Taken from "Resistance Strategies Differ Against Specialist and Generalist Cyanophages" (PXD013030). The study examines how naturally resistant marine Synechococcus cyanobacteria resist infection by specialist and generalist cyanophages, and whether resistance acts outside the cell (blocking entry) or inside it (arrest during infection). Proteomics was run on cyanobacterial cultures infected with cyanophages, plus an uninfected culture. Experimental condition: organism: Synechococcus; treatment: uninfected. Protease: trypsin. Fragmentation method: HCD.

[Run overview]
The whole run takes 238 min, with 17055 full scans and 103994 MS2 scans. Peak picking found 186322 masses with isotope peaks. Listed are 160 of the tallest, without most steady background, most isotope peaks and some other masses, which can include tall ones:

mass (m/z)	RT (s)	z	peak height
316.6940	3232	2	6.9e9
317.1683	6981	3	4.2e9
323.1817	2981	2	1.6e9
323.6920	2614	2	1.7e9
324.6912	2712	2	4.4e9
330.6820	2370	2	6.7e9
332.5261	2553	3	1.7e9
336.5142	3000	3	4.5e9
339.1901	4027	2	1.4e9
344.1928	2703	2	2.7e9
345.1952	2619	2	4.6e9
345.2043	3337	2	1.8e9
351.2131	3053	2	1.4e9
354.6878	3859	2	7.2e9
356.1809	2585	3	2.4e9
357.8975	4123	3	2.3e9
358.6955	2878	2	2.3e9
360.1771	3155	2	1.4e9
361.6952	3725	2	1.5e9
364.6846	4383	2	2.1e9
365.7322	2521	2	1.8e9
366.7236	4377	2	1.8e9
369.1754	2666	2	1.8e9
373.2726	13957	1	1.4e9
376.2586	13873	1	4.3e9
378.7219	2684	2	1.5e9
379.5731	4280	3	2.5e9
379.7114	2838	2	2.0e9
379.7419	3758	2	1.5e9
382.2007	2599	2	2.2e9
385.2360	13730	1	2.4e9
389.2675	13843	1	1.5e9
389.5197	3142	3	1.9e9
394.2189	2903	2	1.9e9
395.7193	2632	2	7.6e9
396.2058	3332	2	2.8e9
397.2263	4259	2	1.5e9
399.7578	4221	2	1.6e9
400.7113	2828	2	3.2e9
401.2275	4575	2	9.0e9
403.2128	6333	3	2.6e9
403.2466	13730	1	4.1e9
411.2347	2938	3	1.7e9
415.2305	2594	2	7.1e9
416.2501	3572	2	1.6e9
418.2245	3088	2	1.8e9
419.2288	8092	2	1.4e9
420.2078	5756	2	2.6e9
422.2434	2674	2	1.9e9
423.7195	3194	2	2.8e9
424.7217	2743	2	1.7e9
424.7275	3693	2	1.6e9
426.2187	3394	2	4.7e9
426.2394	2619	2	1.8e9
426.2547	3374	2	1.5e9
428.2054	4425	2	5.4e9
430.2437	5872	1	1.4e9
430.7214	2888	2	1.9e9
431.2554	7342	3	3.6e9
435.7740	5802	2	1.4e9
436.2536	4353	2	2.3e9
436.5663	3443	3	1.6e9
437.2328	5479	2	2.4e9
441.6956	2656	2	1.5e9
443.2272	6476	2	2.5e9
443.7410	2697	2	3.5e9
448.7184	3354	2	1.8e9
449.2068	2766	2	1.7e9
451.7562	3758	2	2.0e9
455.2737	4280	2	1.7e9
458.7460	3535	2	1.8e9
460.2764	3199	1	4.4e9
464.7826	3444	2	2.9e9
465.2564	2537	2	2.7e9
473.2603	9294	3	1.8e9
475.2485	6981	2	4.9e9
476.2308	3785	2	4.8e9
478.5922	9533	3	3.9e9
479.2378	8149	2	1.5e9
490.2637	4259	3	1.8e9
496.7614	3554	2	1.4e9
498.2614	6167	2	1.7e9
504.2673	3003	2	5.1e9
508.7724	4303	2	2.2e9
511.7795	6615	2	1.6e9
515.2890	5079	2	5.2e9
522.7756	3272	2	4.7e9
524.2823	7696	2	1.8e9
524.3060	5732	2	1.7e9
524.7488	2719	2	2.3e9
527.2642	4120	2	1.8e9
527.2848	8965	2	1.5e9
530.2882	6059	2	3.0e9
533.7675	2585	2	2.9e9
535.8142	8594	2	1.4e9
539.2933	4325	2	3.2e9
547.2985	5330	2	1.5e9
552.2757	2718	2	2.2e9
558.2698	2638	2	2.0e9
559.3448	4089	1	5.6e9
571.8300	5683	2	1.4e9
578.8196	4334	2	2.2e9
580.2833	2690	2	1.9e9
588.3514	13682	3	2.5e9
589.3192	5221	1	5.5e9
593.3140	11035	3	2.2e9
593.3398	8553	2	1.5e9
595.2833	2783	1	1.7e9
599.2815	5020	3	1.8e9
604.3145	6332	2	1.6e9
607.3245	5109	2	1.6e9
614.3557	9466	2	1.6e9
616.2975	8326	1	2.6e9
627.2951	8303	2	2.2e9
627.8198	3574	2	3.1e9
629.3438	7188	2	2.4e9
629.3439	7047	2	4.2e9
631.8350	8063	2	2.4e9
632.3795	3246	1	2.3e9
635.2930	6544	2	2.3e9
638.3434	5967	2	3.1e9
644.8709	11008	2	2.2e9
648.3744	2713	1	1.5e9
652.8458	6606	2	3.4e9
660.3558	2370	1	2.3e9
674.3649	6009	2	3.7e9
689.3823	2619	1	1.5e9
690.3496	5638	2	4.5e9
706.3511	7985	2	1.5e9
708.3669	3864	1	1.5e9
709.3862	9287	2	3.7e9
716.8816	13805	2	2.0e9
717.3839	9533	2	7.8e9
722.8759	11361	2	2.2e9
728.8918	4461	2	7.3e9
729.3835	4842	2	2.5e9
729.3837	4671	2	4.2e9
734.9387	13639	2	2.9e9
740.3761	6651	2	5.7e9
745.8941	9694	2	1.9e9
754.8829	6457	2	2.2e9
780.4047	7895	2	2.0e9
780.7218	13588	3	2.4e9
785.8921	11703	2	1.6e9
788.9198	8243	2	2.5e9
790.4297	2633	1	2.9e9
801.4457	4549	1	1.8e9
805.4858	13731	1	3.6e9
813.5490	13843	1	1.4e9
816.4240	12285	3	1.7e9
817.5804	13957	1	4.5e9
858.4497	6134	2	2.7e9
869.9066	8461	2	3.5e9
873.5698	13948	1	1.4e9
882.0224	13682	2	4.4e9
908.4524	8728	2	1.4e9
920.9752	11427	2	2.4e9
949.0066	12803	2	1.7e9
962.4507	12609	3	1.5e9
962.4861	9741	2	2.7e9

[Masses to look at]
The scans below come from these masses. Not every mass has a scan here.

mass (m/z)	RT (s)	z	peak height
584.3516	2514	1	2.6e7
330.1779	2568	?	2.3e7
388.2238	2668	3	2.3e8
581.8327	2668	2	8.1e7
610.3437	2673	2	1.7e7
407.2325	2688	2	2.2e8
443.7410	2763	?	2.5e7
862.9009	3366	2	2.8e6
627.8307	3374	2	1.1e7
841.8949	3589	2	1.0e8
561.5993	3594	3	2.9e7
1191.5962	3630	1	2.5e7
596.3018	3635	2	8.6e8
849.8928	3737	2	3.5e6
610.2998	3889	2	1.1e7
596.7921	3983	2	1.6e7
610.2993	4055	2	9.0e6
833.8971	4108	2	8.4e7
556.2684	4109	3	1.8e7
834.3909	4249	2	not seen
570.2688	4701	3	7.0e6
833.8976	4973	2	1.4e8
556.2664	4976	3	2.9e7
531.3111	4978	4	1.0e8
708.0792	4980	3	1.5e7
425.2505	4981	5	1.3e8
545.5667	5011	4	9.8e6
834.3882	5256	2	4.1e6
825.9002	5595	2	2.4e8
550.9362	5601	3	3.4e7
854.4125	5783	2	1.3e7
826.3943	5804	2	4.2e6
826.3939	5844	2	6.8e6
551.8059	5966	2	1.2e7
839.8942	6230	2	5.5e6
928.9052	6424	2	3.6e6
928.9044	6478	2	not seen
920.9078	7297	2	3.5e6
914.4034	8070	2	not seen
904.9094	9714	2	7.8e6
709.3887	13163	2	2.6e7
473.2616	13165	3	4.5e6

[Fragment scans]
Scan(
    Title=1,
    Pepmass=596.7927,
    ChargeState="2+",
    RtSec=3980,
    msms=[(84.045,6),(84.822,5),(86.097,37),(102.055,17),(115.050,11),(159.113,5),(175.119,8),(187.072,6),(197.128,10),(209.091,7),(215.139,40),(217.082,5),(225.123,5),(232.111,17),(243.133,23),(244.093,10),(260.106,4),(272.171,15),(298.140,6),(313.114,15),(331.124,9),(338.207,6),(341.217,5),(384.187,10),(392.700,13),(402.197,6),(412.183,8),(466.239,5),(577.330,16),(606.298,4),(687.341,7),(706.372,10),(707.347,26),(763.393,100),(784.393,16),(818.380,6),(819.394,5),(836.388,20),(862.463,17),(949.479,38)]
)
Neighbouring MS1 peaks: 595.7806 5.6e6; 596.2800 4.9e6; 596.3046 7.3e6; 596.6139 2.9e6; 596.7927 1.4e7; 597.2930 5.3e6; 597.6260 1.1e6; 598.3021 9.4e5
Shortlist: {"GGESVGQ[Deamidated]STLTR": "99%"}
Assigned peaks:
763.39	y7
215.14	internal TL
86.10	Imm-L/I
102.06	Imm-E
862.46	y8
577.33	y5
313.11	b4-H2O
115.05	b2
244.09	b3
706.37	y6
197.13	internal TL-H2O
331.12	b4
175.12	y1
412.18	b5-H2O
84.05	Imm-E-H2O
187.07	internal GE
217.08	internal ES

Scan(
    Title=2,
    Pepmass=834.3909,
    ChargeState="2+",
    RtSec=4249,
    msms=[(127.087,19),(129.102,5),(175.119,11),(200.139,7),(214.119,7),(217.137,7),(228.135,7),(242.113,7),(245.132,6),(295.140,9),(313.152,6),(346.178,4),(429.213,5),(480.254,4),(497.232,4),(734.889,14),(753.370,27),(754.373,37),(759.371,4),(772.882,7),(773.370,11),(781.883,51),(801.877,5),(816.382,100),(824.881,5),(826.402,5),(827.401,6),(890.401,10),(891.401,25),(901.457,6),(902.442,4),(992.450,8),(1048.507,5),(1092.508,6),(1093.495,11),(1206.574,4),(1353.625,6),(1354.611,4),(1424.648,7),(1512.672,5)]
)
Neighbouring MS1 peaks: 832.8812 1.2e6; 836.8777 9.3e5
Shortlist: {"MLTTQTTPAGM[Oxidation]SAAN[Deamidated]R": "75%"}
Assigned peaks:
891.40	y9
1093.50	y11
175.12	y1
992.45	y10
217.14	a2
827.40	y9-CH4SO
245.13	b2
429.21	b4-H2O
759.37	b7-H2O
346.18	b3

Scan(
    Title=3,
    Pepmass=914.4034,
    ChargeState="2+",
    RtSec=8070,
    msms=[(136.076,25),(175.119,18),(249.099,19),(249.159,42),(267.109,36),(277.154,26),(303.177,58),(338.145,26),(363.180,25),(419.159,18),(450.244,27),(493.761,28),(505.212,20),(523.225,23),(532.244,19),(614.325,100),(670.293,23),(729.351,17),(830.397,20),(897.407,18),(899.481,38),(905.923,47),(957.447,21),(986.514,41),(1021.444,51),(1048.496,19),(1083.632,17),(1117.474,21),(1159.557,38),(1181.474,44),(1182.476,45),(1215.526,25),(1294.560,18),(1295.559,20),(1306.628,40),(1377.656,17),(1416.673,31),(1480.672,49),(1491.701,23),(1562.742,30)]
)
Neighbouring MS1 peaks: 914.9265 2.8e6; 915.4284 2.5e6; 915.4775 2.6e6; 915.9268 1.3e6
Shortlist: {"MTGELIC[Carbamidomethyl]PVAM[Oxidation]EN[Deamidated]GMR as its M+2 isotope": "40%"}
Assigned peaks:
1021.44	y9
1182.48	y10 iso1
1181.47	y10
363.18	y3
957.45	y9-CH4SO
1117.47	y10-CH4SO
1295.56	y11 iso1
532.24	b5
419.16	b4
175.12	y1
1294.56	y11

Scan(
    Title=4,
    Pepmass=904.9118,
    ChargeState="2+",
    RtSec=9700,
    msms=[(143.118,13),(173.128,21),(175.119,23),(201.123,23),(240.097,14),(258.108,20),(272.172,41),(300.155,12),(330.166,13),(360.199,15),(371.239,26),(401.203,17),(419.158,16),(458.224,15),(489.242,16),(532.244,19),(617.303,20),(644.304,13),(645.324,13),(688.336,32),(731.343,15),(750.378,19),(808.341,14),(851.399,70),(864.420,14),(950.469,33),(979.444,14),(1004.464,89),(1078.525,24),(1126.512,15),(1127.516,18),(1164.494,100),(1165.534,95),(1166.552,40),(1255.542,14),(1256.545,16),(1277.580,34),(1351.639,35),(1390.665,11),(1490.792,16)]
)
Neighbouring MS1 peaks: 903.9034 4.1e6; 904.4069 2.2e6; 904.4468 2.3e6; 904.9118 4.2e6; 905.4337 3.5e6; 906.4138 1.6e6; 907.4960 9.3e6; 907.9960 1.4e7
Shortlist: {"MTGELIC[Carbamidomethyl]PVAMENGMR": "90%"}
Assigned peaks:
1164.49	y10
1004.46	y9
1277.58	y11
175.12	y1
532.24	b5
401.20	internal TGEL
419.16	b4
808.34	y7
645.32	b6
300.16	internal GEL
1390.67	y12
Likely also present: SLEQWSQVYAQEANR, 2+, precursor 904.94. Ions: b2 201.12, b3 330.17, y3 360.20, b4 458.22, y4 489.24, y5 617.30, b5 644.30, y6 688.34, y7 851.40, y8 950.47, y9 1078.53, y11 1351.64

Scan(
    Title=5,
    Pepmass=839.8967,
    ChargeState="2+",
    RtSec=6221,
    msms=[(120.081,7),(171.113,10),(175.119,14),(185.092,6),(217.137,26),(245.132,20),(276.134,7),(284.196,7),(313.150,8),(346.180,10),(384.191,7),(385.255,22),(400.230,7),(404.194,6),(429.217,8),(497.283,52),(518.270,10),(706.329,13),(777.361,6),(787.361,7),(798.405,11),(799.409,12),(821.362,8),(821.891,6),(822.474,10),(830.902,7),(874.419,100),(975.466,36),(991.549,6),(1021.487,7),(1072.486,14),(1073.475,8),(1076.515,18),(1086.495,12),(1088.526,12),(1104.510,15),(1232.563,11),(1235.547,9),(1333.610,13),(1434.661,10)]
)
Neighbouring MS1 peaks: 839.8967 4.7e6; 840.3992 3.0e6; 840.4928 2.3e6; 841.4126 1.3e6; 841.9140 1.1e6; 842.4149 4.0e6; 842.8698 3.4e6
Shortlist: {"MLTTQT[Formyl]TPAGMSAANR": "90%"}
Assigned peaks:
874.42	y9
975.47	y10
217.14	a2
245.13	b2
1104.51	y11
175.12	y1
706.33	y7
1333.61	y13
1086.50	y11-H2O
1232.56	y12
1434.66	y14
518.27	y5
346.18	b3
429.22	b4-H2O
787.36	b7-H2O
777.36	y8

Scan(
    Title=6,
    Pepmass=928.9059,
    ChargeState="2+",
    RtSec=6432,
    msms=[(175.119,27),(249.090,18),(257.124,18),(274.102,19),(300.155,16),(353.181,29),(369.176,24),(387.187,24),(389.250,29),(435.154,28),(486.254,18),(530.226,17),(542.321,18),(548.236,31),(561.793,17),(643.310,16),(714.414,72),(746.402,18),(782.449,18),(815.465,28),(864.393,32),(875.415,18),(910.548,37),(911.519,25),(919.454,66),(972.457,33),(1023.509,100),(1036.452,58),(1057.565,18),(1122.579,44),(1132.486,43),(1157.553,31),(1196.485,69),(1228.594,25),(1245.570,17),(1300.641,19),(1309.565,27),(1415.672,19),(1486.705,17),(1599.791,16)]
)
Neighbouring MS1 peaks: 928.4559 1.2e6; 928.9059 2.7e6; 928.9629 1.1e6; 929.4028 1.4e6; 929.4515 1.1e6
Shortlist: {"M[Oxidation]TGELIC[Carbamidomethyl]PVAM[Dioxidation]ENGMR": "30%", "M[Oxidation]TGELIC[Carbamidomethyl]PVAMENGM[Dioxidation]R": "5%"}
Assigned peaks for the leading candidate:
1196.49	y10
1036.45	y9
548.24	b5
435.15	b4
175.12	y1
1309.57	y11
249.09	b2
530.23	b5-H2O
643.31	b6-H2O
300.16	internal GEL

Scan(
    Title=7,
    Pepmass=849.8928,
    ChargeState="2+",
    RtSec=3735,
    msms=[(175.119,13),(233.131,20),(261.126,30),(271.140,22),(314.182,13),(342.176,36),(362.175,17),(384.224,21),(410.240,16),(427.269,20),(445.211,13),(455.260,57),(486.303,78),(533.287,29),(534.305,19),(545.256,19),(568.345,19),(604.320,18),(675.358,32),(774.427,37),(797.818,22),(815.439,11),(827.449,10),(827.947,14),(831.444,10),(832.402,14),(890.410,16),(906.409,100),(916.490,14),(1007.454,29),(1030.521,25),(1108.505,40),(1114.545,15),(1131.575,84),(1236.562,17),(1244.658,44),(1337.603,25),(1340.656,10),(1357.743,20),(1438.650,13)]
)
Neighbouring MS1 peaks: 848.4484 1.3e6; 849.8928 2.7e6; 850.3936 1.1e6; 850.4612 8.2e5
Shortlist: {"M[Oxidation]LTTQTTPAGM[Dioxidation]SAANR": "40%"}
Assigned peaks:
906.41	y9
1108.51	y11
261.13	b2
1007.45	y10
1337.60	y13
233.13	a2
1236.56	y12
362.18	b3
175.12	y1
1438.65	y14
445.21	b4-H2O

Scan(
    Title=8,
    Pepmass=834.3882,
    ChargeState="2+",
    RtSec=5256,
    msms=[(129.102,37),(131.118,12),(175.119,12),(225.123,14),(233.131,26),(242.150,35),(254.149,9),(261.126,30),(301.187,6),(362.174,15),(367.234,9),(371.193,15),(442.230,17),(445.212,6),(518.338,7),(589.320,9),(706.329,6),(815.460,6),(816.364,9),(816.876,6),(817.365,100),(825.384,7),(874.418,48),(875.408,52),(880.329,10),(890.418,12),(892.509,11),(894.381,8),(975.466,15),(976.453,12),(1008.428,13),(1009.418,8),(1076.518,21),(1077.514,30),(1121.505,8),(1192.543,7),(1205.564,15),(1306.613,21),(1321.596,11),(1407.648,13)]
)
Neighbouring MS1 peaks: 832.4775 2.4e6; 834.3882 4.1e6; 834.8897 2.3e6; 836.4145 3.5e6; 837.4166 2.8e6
Against scan 5, the neutral mass is about 11.02 Da lighter. The peaks in common include scan 5's y1, y7, y9 and y10.
Shortlist: {"M[Oxidation]LTTQ[Deamidated]TTPAGMSAANR": "95%"}
Assigned peaks:
874.42	y9
261.13	b2
233.13	a2
1306.61	y13
1076.52	y11
1205.56	y12
362.17	b3
975.47	y10
371.19	internal TTPA
1407.65	y14
175.12	y1
825.38	precursor-H2O²⁺
445.21	b4-H2O
706.33	y7

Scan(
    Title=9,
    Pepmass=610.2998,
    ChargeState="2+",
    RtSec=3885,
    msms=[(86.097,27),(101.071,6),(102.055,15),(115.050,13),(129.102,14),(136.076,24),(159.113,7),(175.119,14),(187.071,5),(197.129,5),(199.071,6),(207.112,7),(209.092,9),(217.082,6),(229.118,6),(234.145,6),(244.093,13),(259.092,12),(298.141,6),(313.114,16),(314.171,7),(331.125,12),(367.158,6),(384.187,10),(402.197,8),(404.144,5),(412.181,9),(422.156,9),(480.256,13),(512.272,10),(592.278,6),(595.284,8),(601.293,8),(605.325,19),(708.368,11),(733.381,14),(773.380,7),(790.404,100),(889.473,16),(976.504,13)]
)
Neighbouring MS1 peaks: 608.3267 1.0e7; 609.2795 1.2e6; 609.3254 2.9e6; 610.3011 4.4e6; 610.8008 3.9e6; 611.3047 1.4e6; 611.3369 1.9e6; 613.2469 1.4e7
Shortlist: {"GGESVGQS[Formyl]TLTR": "40%", "GGESVGQST[Formyl]LTR": "25%", "GGESVGQSTLT[Formyl]R": "25%"}
Assigned peaks for the leading candidate:
790.40	y7
86.10	Imm-L/I
605.33	y5
889.47	y8
313.11	b4-H2O
102.06	Imm-E
175.12	y1
733.38	y6
976.50	y9
115.05	b2
244.09	b3
331.13	b4
412.18	b5-H2O
601.29	precursor-H2O²⁺
773.38	y7-NH3
217.08	internal ES
199.07	internal ES-H2O
101.07	Imm-Q
187.07	internal GE

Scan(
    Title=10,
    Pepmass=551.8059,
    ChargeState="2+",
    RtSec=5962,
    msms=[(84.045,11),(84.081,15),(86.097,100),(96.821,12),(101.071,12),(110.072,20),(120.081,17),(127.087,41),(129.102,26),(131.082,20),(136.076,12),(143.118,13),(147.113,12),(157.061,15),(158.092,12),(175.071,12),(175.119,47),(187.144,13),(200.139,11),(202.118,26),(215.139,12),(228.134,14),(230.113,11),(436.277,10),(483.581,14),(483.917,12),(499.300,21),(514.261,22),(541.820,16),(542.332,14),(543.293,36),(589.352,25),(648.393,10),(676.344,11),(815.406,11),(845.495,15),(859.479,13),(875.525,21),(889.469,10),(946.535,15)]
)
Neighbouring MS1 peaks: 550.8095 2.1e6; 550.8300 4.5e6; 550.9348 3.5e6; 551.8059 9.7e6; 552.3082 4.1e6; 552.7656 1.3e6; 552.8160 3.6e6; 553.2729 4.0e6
Shortlist: {"RIEDVAMLR": "90%"}
Assigned peaks:
86.10	Imm-L/I
175.12	y1
543.29	precursor-NH3²⁺
589.35	y5
514.26	b4
158.09	y1-NH3
84.05	Imm-E-H2O
815.41	b7

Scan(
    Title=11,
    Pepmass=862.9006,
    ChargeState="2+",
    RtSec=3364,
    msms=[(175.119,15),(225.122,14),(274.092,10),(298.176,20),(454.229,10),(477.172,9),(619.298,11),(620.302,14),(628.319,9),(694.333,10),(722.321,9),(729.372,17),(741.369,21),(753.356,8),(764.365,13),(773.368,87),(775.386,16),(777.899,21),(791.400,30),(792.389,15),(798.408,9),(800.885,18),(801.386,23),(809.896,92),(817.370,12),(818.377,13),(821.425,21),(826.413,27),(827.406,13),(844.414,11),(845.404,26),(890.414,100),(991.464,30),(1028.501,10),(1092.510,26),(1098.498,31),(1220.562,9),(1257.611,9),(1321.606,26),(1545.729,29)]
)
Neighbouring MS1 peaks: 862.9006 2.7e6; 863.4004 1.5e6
Shortlist: {"[Acetyl]-M[Oxidation]LTTQTTPAGM[Oxidation]SAANR": "90%"}
Assigned peaks:
890.41	y9
991.46	y10
826.41	y9-CH4SO
1092.51	y11
1321.61	y13
175.12	y1
817.37	b7-H2O
1220.56	y12
722.32	y7
1257.61	y13-CH4SO

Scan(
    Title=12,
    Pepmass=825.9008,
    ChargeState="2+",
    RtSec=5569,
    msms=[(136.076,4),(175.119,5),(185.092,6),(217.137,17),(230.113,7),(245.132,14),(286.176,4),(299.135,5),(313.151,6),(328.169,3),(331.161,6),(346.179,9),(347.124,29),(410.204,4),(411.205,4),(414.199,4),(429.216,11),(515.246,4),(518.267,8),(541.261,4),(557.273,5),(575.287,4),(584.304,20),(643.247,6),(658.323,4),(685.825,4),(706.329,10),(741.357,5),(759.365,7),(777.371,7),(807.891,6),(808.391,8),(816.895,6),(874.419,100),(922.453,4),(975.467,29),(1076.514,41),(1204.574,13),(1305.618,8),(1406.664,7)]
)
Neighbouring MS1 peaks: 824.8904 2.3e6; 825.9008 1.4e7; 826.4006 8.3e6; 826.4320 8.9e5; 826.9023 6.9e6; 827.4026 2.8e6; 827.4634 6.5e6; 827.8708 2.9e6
Compared with scan 5, the neutral mass is about 27.99 Da lighter. Recurring here: scan 5's b2, b3, y1, y5, y7 and y10. Moved by the same mass: scan 5's y11 to 1076.51, y12 to 1204.57, y13 to 1305.62, y14 to 1406.66.
Shortlist: {"MLTTQTTPAGMSAANR": "99%"}
Assigned peaks:
1076.51	y11
975.47	y10
217.14	a2
245.13	b2
1204.57	y12
429.22	b4-H2O
706.33	y7
346.18	b3
1305.62	y13
518.27	y5
230.11	internal TQ
1406.66	y14
759.37	b7-H2O
331.16	internal TTQ
313.15	internal TTQ-H2O
816.90	precursor-H2O²⁺
175.12	y1
557.27	b5-H2O
575.29	b5
658.32	b6-H2O
328.17	b3-H2O

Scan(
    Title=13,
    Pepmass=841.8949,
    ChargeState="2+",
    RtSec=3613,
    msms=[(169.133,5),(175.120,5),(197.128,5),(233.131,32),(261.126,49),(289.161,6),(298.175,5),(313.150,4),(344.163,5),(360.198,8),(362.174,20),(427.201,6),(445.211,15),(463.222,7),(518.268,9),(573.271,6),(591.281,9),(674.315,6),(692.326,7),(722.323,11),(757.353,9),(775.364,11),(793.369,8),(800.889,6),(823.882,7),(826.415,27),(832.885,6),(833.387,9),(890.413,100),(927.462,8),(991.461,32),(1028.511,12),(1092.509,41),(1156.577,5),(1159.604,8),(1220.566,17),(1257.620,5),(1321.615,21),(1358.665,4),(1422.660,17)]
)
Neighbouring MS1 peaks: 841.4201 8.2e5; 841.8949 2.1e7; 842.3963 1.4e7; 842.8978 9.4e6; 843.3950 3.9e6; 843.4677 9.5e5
Against scan 8, this peptide measures about 15.01 Da heavier. Shared peaks include that scan's b2, b3 and y1. Moved by the same mass: that scan's y12 to 1220.57, y13 to 1321.62, y14 to 1422.66.
Shortlist: {"M[Oxidation]LTTQTTPAGM[Oxidation]SAANR": "99%"}
Assigned peaks:
261.13	b2
1092.51	y11
233.13	a2
991.46	y10
826.42	y9-CH4SO
1321.62	y13
362.17	b3
1220.57	y12
1422.66	y14
445.21	b4-H2O
1028.51	y11-CH4SO
722.32	y7
775.36	b7-H2O
518.27	y5
591.28	b5
833.39	precursor-NH3²⁺
927.46	y10-CH4SO
793.37	b7
360.20	y3
692.33	b6
463.22	b4
832.89	precursor-H2O²⁺
674.32	b6-H2O
289.16	y2
573.27	b5-H2O
1257.62	y13-CH4SO
197.13	b2-CH4SO
344.16	b3-H2O
298.18	b3-CH4SO
175.12	y1
1358.67	y14-CH4SO

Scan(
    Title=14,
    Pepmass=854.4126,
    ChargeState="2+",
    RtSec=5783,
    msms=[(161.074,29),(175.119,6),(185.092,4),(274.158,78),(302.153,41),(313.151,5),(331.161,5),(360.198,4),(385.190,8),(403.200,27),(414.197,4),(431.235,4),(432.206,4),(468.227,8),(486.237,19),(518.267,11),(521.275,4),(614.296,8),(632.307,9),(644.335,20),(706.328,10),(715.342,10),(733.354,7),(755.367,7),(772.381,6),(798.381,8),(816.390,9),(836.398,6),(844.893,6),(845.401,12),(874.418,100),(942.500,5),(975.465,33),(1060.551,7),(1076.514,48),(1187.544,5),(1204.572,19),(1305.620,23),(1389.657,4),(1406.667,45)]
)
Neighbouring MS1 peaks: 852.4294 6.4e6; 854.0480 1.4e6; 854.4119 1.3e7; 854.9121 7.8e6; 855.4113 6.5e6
Against scan 12, the neutral mass is about 57.02 Da heavier. Recurring here: that scan's y1, y5, y7, y10, y11, y12, y13 and y14. Moved by the same mass: that scan's b2 to 302.15, b3 to 403.20, b5 to 632.31.
Shortlist: {"[Carbamidomethyl]-MLTTQTTPAGMSAANR": "60%", "M[Carbamidomethyl]LTTQTTPAGMSAANR": "10%"}
Assigned peaks for the leading candidate:
874.42	y9
274.16	a2
1076.51	y11
1406.67	y14
302.15	b2
975.47	y10
161.07	a1
403.20	b3
1305.62	y13
1204.57	y12
486.24	b4-H2O
845.40	precursor-H2O²⁺
518.27	y5
715.34	b6-H2O
706.33	y7
632.31	b5
816.39	b7-H2O
614.30	b5-H2O
385.19	b3-H2O
733.35	b6
175.12	y1
1187.54	y12-NH3
313.15	internal TTQ-H2O
331.16	internal TTQ
431.24	y4
360.20	y3
432.21	internal TTQT

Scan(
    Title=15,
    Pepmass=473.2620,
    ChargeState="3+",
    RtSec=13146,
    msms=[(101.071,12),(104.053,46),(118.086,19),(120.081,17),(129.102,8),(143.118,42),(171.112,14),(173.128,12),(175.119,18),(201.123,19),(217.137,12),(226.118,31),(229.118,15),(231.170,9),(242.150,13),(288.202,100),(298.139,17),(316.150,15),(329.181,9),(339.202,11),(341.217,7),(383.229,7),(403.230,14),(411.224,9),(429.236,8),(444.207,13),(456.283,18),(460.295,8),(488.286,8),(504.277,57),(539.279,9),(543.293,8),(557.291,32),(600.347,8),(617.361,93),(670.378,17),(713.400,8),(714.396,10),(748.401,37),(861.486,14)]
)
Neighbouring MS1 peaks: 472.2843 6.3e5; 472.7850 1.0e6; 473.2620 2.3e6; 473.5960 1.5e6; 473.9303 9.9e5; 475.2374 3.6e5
Shortlist: {"IDSLQLMLTDLR": "99%"}
Assigned peaks:
288.20	y2
617.36	y5
504.28	y4
104.05	Imm-M
748.40	y6
557.29	b5
201.12	a2
175.12	y1
298.14	b3-H2O
670.38	b6
316.15	b3
229.12	b2
861.49	y7
403.23	y3
444.21	internal DSLQ
242.15	internal LQ
101.07	Imm-Q
411.22	b4-H2O
539.28	b5-H2O
329.18	internal SLQ
429.24	b4

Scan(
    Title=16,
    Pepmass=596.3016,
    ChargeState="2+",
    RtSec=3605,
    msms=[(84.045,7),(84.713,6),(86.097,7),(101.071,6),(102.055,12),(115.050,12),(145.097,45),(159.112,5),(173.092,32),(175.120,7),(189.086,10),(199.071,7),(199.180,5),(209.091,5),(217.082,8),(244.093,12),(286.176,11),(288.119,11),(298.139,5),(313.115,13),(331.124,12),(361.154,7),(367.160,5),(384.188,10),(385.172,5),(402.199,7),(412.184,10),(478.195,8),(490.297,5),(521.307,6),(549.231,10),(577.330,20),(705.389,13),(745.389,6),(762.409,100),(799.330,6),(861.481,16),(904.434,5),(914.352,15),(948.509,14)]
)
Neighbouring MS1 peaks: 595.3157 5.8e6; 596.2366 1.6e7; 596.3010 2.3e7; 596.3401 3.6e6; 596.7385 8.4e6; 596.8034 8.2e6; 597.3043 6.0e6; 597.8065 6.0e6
Relative to scan 1, the neutral mass is about 0.98 Da lighter. Shared peaks include that scan's b2, b3, b4, y1 and y5. Moved by the same mass: that scan's y6 to 705.39, y7 to 762.41, y8 to 861.48.
Shortlist: {"GGESVGQSTLTR": "99%"}
Assigned peaks:
762.41	y7
577.33	y5
861.48	y8
948.51	y9
705.39	y6
313.12	b4-H2O
115.05	b2
102.06	Imm-E
331.12	b4
244.09	b3
189.09	internal ST
412.18	b5-H2O
217.08	internal ES
199.07	internal ES-H2O
175.12	y1
86.10	Imm-L/I
84.05	Imm-E-H2O
101.07	Imm-Q
745.39	y7-NH3
490.30	y4

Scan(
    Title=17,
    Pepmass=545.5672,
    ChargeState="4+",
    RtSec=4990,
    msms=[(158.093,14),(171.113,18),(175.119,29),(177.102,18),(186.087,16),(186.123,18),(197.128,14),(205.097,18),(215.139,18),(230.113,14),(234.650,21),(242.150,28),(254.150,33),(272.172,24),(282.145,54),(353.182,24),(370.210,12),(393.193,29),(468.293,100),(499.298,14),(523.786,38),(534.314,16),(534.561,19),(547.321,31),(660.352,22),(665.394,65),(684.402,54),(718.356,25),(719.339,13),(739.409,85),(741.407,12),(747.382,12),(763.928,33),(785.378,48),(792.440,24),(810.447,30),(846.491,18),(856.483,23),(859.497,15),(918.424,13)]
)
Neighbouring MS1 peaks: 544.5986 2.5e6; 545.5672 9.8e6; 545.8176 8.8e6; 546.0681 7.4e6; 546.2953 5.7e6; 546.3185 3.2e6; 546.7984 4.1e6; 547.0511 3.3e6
Shortlist: {"[Carbamidomethyl]-AGPPTRPTPRPELVGKPVPR": "25%"}
Assigned peaks:
468.29	y4
665.39	y18³⁺
684.40	y19³⁺
763.93	b14²⁺
175.12	y1
792.44	b15²⁺
272.17	y2
353.18	internal GPPT
856.48	b16²⁺
234.65	y4²⁺
186.12	y3²⁺
186.09	b2
158.09	a2
499.30	y18⁴⁺

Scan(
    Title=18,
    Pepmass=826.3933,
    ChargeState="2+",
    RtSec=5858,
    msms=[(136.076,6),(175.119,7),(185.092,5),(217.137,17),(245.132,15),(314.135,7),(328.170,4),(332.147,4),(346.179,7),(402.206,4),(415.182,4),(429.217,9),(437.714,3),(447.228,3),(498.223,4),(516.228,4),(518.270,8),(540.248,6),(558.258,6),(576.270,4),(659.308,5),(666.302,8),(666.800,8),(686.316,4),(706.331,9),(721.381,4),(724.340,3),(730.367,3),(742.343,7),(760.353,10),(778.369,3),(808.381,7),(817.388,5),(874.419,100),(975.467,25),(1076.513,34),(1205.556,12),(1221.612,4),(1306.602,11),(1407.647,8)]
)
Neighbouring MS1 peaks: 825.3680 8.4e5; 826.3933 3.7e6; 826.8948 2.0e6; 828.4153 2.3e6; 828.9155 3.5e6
Compared with scan 12, the neutral mass is about 0.98 Da heavier. The peaks in common include that scan's b2, b3, y1, y5, y7, y10 and y11. Moved by the same mass: scan 12's b5 to 576.27, y12 to 1205.56, y13 to 1306.60, y14 to 1407.65.
Shortlist: {"MLTTQ[Deamidated]TTPAGMSAANR": "99%"}
Assigned peaks:
874.42	y9
1076.51	y11
975.47	y10
217.14	a2
245.13	b2
1205.56	y12
1306.60	y13
760.35	b7-H2O
706.33	y7
429.22	b4-H2O
518.27	y5
1407.65	y14
346.18	b3
314.14	internal TTQ[Deamidated]-H2O
175.12	y1
558.26	b5-H2O
659.31	b6-H2O
817.39	precursor-H2O²⁺
576.27	b5
332.15	internal TTQ[Deamidated]
328.17	b3-H2O
437.71	y9²⁺
778.37	b7
447.23	b4

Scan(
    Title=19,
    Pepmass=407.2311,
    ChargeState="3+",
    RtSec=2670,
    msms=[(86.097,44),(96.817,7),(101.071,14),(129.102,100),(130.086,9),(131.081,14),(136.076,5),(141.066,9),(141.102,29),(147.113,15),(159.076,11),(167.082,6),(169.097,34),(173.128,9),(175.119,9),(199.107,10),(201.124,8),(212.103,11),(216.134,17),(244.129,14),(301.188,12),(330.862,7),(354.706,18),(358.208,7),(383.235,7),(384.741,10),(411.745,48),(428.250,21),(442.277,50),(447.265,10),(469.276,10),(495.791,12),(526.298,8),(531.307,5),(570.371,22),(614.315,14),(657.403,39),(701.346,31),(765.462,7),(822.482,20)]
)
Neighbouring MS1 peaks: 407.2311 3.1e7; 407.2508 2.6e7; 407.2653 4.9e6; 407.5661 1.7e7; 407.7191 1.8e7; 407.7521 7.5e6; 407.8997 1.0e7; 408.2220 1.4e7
Shortlist: {"ASAPAPAK[Carbamidomethyl]PAPGK": "65%"}
Assigned peaks:
129.10	y1-H2O
411.75	y8²⁺
822.48	y8
354.71	y7-NH3²⁺
147.11	y1
131.08	a2
301.19	y3
495.79	y10²⁺
212.10	b3-H2O
159.08	b2
469.28	y5
447.27	y9²⁺
130.09	y1-NH3
141.07	b2-H2O
330.86	y10³⁺
531.31	y11²⁺

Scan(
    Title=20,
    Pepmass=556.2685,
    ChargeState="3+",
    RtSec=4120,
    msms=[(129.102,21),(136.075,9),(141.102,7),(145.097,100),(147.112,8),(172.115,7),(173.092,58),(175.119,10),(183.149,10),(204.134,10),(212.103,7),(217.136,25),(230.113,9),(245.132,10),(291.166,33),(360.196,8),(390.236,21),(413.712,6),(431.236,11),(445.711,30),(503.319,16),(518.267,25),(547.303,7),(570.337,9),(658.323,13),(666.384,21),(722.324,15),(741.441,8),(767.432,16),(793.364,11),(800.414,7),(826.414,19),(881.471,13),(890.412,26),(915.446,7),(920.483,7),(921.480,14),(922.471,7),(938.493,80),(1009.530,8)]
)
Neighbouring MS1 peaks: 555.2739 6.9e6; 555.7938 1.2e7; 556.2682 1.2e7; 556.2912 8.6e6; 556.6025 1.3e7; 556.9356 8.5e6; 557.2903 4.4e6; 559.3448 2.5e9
Relative to scan 13, this peptide measures about 15.99 Da lighter. Recurring here: scan 13's y1, y3, y5 and y7. Moved by the same mass: that scan's b2 to 245.13.
Shortlist: {"MLTTQTTPAGM[Oxidation]SAANR": "99%"}
Assigned peaks:
445.71	y9²⁺
890.41	y9
217.14	a2
518.27	y5
826.41	y9-CH4SO
722.32	y7
658.32	b6-H2O
431.24	y4
793.36	y8
245.13	b2
175.12	y1
360.20	y3
413.71	y9-CH4SO²⁺
Likely also present: TAGNTYLVSGK, 2+, precursor 555.79. Ions: y1 147.11, b2 173.09, y2 204.13, b3 230.11, y3 291.17, y4 390.24, y5 503.32, y6 666.38, y7 767.43, y8 881.47, y9 938.49, y10 1009.53

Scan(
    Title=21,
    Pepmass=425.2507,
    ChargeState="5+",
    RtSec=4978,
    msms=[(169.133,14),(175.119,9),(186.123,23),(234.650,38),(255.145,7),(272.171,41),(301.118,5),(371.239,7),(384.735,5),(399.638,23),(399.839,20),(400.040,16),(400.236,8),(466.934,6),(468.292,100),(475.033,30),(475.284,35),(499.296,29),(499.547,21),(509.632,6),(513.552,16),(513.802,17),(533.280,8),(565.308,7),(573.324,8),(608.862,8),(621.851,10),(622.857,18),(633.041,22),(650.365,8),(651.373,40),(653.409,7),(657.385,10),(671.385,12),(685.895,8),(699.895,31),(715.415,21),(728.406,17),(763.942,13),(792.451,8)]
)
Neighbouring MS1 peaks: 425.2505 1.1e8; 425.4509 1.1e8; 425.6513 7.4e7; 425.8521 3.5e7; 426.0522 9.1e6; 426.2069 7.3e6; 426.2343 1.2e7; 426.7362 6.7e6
Shortlist: {"AGPPTRPTPRPELVGKPVPR": "90%"}
Assigned peaks:
468.29	y4
272.17	y2
234.65	y4²⁺
399.64	y18⁵⁺
186.12	y3²⁺
633.04	y17³⁺
399.84	y18⁵⁺ iso1
400.04	y18⁵⁺ iso2
175.12	y1
650.37	internal PPTRPT
371.24	y3
255.15	y2-NH3
653.41	y6

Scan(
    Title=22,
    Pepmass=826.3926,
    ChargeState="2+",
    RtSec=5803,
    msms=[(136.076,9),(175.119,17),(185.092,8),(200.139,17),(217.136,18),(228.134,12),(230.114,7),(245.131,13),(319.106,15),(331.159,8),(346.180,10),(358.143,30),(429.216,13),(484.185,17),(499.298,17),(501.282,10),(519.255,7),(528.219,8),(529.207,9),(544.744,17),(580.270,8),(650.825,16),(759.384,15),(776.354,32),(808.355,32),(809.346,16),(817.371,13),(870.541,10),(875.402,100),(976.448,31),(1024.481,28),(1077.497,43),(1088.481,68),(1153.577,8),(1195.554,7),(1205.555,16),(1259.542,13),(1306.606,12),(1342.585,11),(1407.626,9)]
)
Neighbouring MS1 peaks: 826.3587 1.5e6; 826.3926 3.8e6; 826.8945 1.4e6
Same precursor as scan 18. A modification may sit on another residue here, which would move the fragments between the two sites. The peaks in common include scan 18's b2, b3, y1, y12 and y13.
Shortlist: {"MLTTQTTPAGMSAAN[Deamidated]R": "95%"}
Assigned peaks:
875.40	y9
1077.50	y11
976.45	y10
217.14	a2
175.12	y1
1205.56	y12
429.22	b4-H2O
245.13	b2
1306.61	y13
346.18	b3
331.16	internal TTQ
519.26	y5
230.11	internal TQ

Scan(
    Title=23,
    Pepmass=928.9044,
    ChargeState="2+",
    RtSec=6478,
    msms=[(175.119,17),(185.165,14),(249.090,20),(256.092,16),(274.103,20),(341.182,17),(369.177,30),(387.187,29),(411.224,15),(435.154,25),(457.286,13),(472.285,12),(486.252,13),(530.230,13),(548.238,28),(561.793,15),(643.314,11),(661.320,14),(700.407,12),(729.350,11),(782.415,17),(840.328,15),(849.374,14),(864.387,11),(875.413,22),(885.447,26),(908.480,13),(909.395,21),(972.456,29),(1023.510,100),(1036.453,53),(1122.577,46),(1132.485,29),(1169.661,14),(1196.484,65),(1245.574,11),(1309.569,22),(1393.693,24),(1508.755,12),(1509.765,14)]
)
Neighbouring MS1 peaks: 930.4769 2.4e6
Shortlist: {"M[Oxidation]TGELIC[Carbamidomethyl]PVAM[Dioxidation]ENGMR": "30%", "M[Oxidation]TGELIC[Carbamidomethyl]PVAMENGM[Dioxidation]R": "10%"}
Assigned peaks for the leading candidate:
1196.48	y10
1036.45	y9
548.24	b5
435.15	b4
1309.57	y11
249.09	b2
175.12	y1
840.33	y7
661.32	b6
530.23	b5-H2O
643.31	b6-H2O

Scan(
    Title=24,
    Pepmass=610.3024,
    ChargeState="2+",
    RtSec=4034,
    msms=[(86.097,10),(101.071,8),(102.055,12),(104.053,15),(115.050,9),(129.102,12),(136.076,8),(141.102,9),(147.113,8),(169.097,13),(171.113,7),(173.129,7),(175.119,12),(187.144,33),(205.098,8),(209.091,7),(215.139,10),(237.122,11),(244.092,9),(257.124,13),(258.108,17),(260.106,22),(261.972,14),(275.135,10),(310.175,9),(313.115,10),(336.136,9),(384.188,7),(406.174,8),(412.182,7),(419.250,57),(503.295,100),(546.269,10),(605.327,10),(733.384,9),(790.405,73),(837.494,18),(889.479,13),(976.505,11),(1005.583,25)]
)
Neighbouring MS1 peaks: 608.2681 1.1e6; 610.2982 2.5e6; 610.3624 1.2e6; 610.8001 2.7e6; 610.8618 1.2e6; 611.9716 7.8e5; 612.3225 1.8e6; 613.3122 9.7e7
Shortlist: {"GGESVGQS[Formyl]TLTR": "40%", "GGESVGQST[Formyl]LTR": "25%", "GGESVGQSTLT[Formyl]R": "25%"}
Assigned peaks for the leading candidate:
790.41	y7
889.48	y8
102.06	Imm-E
175.12	y1
976.51	y9
86.10	Imm-L/I
605.33	y5
313.12	b4-H2O
244.09	b3
115.05	b2
733.38	y6
101.07	Imm-Q
412.18	b5-H2O

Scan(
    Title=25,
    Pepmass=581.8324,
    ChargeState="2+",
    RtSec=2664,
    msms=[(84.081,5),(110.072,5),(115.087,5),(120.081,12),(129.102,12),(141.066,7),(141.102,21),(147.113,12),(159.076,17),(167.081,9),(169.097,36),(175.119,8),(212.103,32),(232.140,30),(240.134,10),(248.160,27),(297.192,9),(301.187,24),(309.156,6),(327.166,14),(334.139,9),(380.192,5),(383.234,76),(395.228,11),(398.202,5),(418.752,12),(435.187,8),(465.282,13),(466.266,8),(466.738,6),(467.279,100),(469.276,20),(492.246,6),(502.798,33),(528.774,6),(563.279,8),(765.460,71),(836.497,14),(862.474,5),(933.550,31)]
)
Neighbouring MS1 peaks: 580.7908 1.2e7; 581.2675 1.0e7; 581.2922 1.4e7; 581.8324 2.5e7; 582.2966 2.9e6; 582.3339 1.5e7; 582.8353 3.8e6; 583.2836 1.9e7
Shortlist: {"ASAPAPAKPAPGK": "99%"}
Assigned peaks:
467.28	y10²⁺
383.23	y8²⁺
765.46	y8
169.10	internal AP
502.80	y11²⁺
212.10	b3-H2O
933.55	y10
301.19	y3
141.10	internal AP-CO
469.28	y5
159.08	b2
327.17	b4
836.50	y9
465.28	internal PAPAK
147.11	y1
418.75	y9²⁺
129.10	y1-H2O
240.13	internal APA
297.19	internal PAK
141.07	b2-H2O
309.16	b4-H2O
398.20	b5
862.47	b10
84.08	Imm-K-NH3
380.19	b5-H2O

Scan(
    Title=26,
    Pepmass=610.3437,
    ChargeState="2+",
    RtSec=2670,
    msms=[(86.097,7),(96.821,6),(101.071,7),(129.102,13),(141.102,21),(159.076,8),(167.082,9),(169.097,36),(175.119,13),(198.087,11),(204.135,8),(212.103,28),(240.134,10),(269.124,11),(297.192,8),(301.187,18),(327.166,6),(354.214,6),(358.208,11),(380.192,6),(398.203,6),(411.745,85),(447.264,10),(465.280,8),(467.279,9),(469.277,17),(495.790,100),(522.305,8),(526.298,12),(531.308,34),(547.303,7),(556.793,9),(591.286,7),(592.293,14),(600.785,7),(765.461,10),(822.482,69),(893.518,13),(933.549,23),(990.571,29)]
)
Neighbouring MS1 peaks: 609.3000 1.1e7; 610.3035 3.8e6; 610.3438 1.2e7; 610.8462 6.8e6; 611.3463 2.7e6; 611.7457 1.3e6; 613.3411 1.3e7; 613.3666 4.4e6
Against scan 25, this peptide measures about 57.02 Da heavier. Shared peaks include scan 25's b2, b4, b5, y3 and y5. Moved by the same mass, divided by the ion's charge: scan 25's y1 to 204.14 (y2 here), y8 to 822.48, y8²⁺ to 411.75, y9 to 893.52, y9²⁺ to 447.26.
Shortlist: {"ASAPAPAK[Carbamidomethyl]PAPGK": "70%"}
Assigned peaks:
495.79	y10²⁺
411.75	y8²⁺
822.48	y8
169.10	internal AP
531.31	y11²⁺
990.57	y10
212.10	b3-H2O
141.10	internal AP-CO
301.19	y3
469.28	y5
129.10	y1-H2O
893.52	y9
447.26	y9²⁺
240.13	internal APA
522.31	internal PAPAK[Carbamidomethyl]
204.14	y2
159.08	b2
327.17	b4
354.21	y4-H2O
380.19	b5-H2O
398.20	b5

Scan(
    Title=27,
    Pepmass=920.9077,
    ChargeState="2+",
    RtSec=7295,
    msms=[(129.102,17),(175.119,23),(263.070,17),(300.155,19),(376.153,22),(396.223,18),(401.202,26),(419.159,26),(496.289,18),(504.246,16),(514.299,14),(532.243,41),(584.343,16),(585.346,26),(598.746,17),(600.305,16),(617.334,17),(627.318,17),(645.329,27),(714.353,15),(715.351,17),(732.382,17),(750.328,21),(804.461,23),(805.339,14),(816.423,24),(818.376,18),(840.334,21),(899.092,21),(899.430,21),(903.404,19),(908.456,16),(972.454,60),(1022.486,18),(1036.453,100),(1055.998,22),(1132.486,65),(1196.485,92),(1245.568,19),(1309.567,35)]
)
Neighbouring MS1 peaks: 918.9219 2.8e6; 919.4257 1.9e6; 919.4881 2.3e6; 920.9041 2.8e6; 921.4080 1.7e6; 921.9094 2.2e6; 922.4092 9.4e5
Against scan 4, the neutral mass is about 31.99 Da heavier. Shared peaks include that scan's b4, b5, b6 and y1. Shifted by that mass: that scan's y7 to 840.33, y9 to 1036.45, y10 to 1196.49, y11 to 1309.57.
Shortlist: {"MTGELIC[Carbamidomethyl]PVAM[Oxidation]ENGM[Oxidation]R": "90%"}
Assigned peaks:
1036.45	y9
1196.49	y10
1132.49	y10-CH4SO
972.45	y9-CH4SO
532.24	b5
1309.57	y11
645.33	b6
401.20	internal TGEL
419.16	b4
175.12	y1
840.33	y7
1245.57	y11-CH4SO
300.16	internal GEL
627.32	b6-H2O
598.75	y10²⁺
617.33	a6
504.25	a5

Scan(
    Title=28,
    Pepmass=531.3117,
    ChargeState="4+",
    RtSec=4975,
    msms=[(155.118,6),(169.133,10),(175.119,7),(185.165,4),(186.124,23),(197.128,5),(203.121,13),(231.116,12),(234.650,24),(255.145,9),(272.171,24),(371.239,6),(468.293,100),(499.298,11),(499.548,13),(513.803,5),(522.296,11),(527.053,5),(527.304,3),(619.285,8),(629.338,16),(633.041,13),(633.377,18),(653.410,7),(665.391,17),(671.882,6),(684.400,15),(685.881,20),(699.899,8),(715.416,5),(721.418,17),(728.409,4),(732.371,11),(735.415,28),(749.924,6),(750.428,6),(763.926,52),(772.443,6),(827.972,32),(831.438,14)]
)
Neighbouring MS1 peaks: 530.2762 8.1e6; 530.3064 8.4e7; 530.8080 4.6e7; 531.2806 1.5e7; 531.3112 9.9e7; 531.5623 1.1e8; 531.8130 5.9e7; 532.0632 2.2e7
Same neutral mass as scan 21, at another charge and at about the same time. The peaks in common include that scan's y1, y2, y3, y3²⁺, y4, y4²⁺, y6 and y17³⁺.
Shortlist: {"AGPPTRPTPRPELVGKPVPR": "99%"}
Assigned peaks:
468.29	y4
763.93	b15²⁺
827.97	b16²⁺
735.42	b14²⁺
234.65	y4²⁺
272.17	y2
186.12	y3²⁺
685.88	b13²⁺
633.38	y17³⁺ iso1
665.39	y18³⁺
629.34	b12²⁺
684.40	y19³⁺
633.04	y17³⁺
499.55	y18⁴⁺ iso1
499.30	y18⁴⁺
169.13	internal PV-CO
255.15	y2-NH3
653.41	y6
175.12	y1
371.24	y3
197.13	internal PV
527.05	precursor-NH3⁴⁺
527.30	precursor-NH3⁴⁺ iso1

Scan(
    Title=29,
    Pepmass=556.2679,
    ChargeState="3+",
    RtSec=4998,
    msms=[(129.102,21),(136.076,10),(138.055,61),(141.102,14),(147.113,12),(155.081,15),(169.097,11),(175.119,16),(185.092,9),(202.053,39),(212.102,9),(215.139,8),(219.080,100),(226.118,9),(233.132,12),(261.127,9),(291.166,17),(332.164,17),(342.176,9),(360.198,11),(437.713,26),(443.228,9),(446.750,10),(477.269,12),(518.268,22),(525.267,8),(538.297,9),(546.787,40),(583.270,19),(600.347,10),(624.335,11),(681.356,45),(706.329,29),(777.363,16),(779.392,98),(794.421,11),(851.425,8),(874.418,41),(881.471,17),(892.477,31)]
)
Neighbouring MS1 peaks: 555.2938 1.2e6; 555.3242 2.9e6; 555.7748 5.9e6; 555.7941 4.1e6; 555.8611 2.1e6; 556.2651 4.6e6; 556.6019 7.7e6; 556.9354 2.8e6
The same precursor as scan 20, but 15 min later. A modification may sit on another residue here, which would move the fragments between the two sites. Shared peaks include that scan's y1, y3 and y5.
Shortlist: {"M[Oxidation]LTTQTTPAGMSAANR": "90%"}
Assigned peaks:
874.42	y9
706.33	y7
437.71	y9²⁺
518.27	y5
175.12	y1
777.36	y8
233.13	a2
360.20	y3
261.13	b2
226.12	internal PAG

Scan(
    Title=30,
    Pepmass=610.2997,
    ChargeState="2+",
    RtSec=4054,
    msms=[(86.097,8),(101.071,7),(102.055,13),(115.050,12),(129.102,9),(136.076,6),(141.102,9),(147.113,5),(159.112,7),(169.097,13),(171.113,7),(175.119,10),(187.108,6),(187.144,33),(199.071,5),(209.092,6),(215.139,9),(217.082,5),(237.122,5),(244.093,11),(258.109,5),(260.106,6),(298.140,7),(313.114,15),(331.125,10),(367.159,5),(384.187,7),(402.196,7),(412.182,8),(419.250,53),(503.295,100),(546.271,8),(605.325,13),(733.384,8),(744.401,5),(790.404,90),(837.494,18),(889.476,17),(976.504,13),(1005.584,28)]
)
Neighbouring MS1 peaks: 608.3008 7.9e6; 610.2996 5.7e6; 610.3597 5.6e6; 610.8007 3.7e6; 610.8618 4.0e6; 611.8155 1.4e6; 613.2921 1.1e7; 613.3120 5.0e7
Shortlist: {"GGESVGQS[Formyl]TLTR": "40%", "GGESVGQST[Formyl]LTR": "25%", "GGESVGQSTLT[Formyl]R": "25%"}
Assigned peaks for the leading candidate:
790.40	y7
889.48	y8
313.11	b4-H2O
605.33	y5
102.06	Imm-E
976.50	y9
115.05	b2
244.09	b3
175.12	y1
331.13	b4
733.38	y6
86.10	Imm-L/I
412.18	b5-H2O
101.07	Imm-Q

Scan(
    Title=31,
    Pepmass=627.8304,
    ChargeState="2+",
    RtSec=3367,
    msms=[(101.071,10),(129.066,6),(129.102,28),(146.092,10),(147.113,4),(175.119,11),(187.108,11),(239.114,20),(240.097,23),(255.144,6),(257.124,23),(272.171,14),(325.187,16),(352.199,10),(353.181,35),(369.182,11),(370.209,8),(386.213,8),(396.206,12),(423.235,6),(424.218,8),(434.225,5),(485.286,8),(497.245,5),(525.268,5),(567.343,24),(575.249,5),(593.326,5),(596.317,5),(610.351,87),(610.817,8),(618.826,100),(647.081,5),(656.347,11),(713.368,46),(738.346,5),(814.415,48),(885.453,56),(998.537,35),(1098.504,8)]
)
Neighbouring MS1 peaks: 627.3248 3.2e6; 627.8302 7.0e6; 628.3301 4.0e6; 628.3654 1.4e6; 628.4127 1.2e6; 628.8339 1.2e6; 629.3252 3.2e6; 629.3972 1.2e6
Shortlist: {"QQIATGGNVNPR": "99%"}
Assigned peaks:
618.83	precursor-H2O²⁺
885.45	y9
814.42	y8
713.37	y7
998.54	y10
353.18	b3-NH3
240.10	b2-NH3
257.12	b2
239.11	b2-H2O
272.17	y2
175.12	y1
101.07	a1
352.20	b3-H2O
386.21	y3
485.29	y4
424.22	b4-NH3
370.21	b3
423.24	b4-H2O
255.14	y2-NH3
434.23	y9-H2O²⁺
525.27	b5-NH3

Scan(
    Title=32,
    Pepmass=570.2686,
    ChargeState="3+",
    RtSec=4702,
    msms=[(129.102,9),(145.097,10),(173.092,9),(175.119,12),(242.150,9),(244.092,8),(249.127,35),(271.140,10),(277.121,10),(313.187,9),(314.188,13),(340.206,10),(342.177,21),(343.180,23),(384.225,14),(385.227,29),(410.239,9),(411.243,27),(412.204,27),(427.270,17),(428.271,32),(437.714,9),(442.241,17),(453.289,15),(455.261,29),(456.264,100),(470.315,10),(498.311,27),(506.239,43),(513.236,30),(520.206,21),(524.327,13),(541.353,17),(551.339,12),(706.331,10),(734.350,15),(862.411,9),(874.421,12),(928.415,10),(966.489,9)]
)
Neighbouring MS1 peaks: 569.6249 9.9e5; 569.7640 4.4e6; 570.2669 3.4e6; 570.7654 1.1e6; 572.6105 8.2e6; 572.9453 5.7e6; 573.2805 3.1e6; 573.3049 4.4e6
Relative to scan 11, the neutral mass is about 16.00 Da lighter. Shared peaks include scan 11's y1. Moved by the same mass: that scan's y7 to 706.33, y9 to 874.42.
Shortlist: {"[Acetyl]-M[Oxidation]LTTQTTPAGMSAANR": "90%"}
Assigned peaks:
874.42	y9
175.12	y1
706.33	y7
437.71	y9²⁺

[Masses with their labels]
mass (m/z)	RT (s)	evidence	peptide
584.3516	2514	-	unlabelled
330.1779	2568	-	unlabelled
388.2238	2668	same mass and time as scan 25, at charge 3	ASAPAPAKPAPGK
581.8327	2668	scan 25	ASAPAPAKPAPGK
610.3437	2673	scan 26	ASAPAPAK[Carbamidomethyl]PAPGK (uncertain)
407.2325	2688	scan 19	ASAPAPAK[Carbamidomethyl]PAPGK (uncertain)
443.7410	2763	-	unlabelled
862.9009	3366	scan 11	[Acetyl]-M[Oxidation]LTTQTTPAGM[Oxidation]SAANR
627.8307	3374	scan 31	QQIATGGNVNPR
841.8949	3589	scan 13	M[Oxidation]LTTQTTPAGM[Oxidation]SAANR
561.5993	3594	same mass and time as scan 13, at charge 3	M[Oxidation]LTTQTTPAGM[Oxidation]SAANR
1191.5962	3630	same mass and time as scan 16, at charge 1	GGESVGQSTLTR
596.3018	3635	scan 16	GGESVGQSTLTR
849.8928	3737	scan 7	M[Oxidation]LTTQTTPAGM[Dioxidation]SAANR (only a guess)
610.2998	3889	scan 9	GGESVGQS[Formyl]TLTR (site uncertain)
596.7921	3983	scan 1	GGESVGQ[Deamidated]STLTR
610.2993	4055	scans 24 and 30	GGESVGQS[Formyl]TLTR (site uncertain)
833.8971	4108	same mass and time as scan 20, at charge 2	MLTTQTTPAGM[Oxidation]SAANR
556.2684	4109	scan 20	MLTTQTTPAGM[Oxidation]SAANR
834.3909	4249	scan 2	MLTTQTTPAGM[Oxidation]SAAN[Deamidated]R (uncertain)
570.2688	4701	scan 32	[Acetyl]-M[Oxidation]LTTQTTPAGMSAANR
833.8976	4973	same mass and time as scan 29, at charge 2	M[Oxidation]LTTQTTPAGMSAANR
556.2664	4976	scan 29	M[Oxidation]LTTQTTPAGMSAANR
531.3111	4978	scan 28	AGPPTRPTPRPELVGKPVPR
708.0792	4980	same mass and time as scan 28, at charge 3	AGPPTRPTPRPELVGKPVPR
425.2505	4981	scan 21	AGPPTRPTPRPELVGKPVPR
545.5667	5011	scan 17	[Carbamidomethyl]-AGPPTRPTPRPELVGKPVPR (only a guess)
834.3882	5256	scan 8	M[Oxidation]LTTQ[Deamidated]TTPAGMSAANR
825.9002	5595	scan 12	MLTTQTTPAGMSAANR
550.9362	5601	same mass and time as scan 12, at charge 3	MLTTQTTPAGMSAANR
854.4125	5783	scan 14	[Carbamidomethyl]-MLTTQTTPAGMSAANR (uncertain)
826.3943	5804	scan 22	MLTTQTTPAGMSAAN[Deamidated]R
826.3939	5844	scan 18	MLTTQ[Deamidated]TTPAGMSAANR
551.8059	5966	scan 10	RIEDVAMLR
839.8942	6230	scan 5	MLTTQT[Formyl]TPAGMSAANR
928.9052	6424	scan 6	M[Oxidation]TGELIC[Carbamidomethyl]PVAM[Dioxidation]ENGMR (only a guess)
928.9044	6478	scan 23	M[Oxidation]TGELIC[Carbamidomethyl]PVAM[Dioxidation]ENGMR (only a guess)
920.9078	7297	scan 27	MTGELIC[Carbamidomethyl]PVAM[Oxidation]ENGM[Oxidation]R
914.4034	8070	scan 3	MTGELIC[Carbamidomethyl]PVAM[Oxidation]EN[Deamidated]GMR as its M+2 isotope (only a guess)
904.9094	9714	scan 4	MTGELIC[Carbamidomethyl]PVAMENGMR
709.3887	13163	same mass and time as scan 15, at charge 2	IDSLQLMLTDLR
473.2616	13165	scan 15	IDSLQLMLTDLR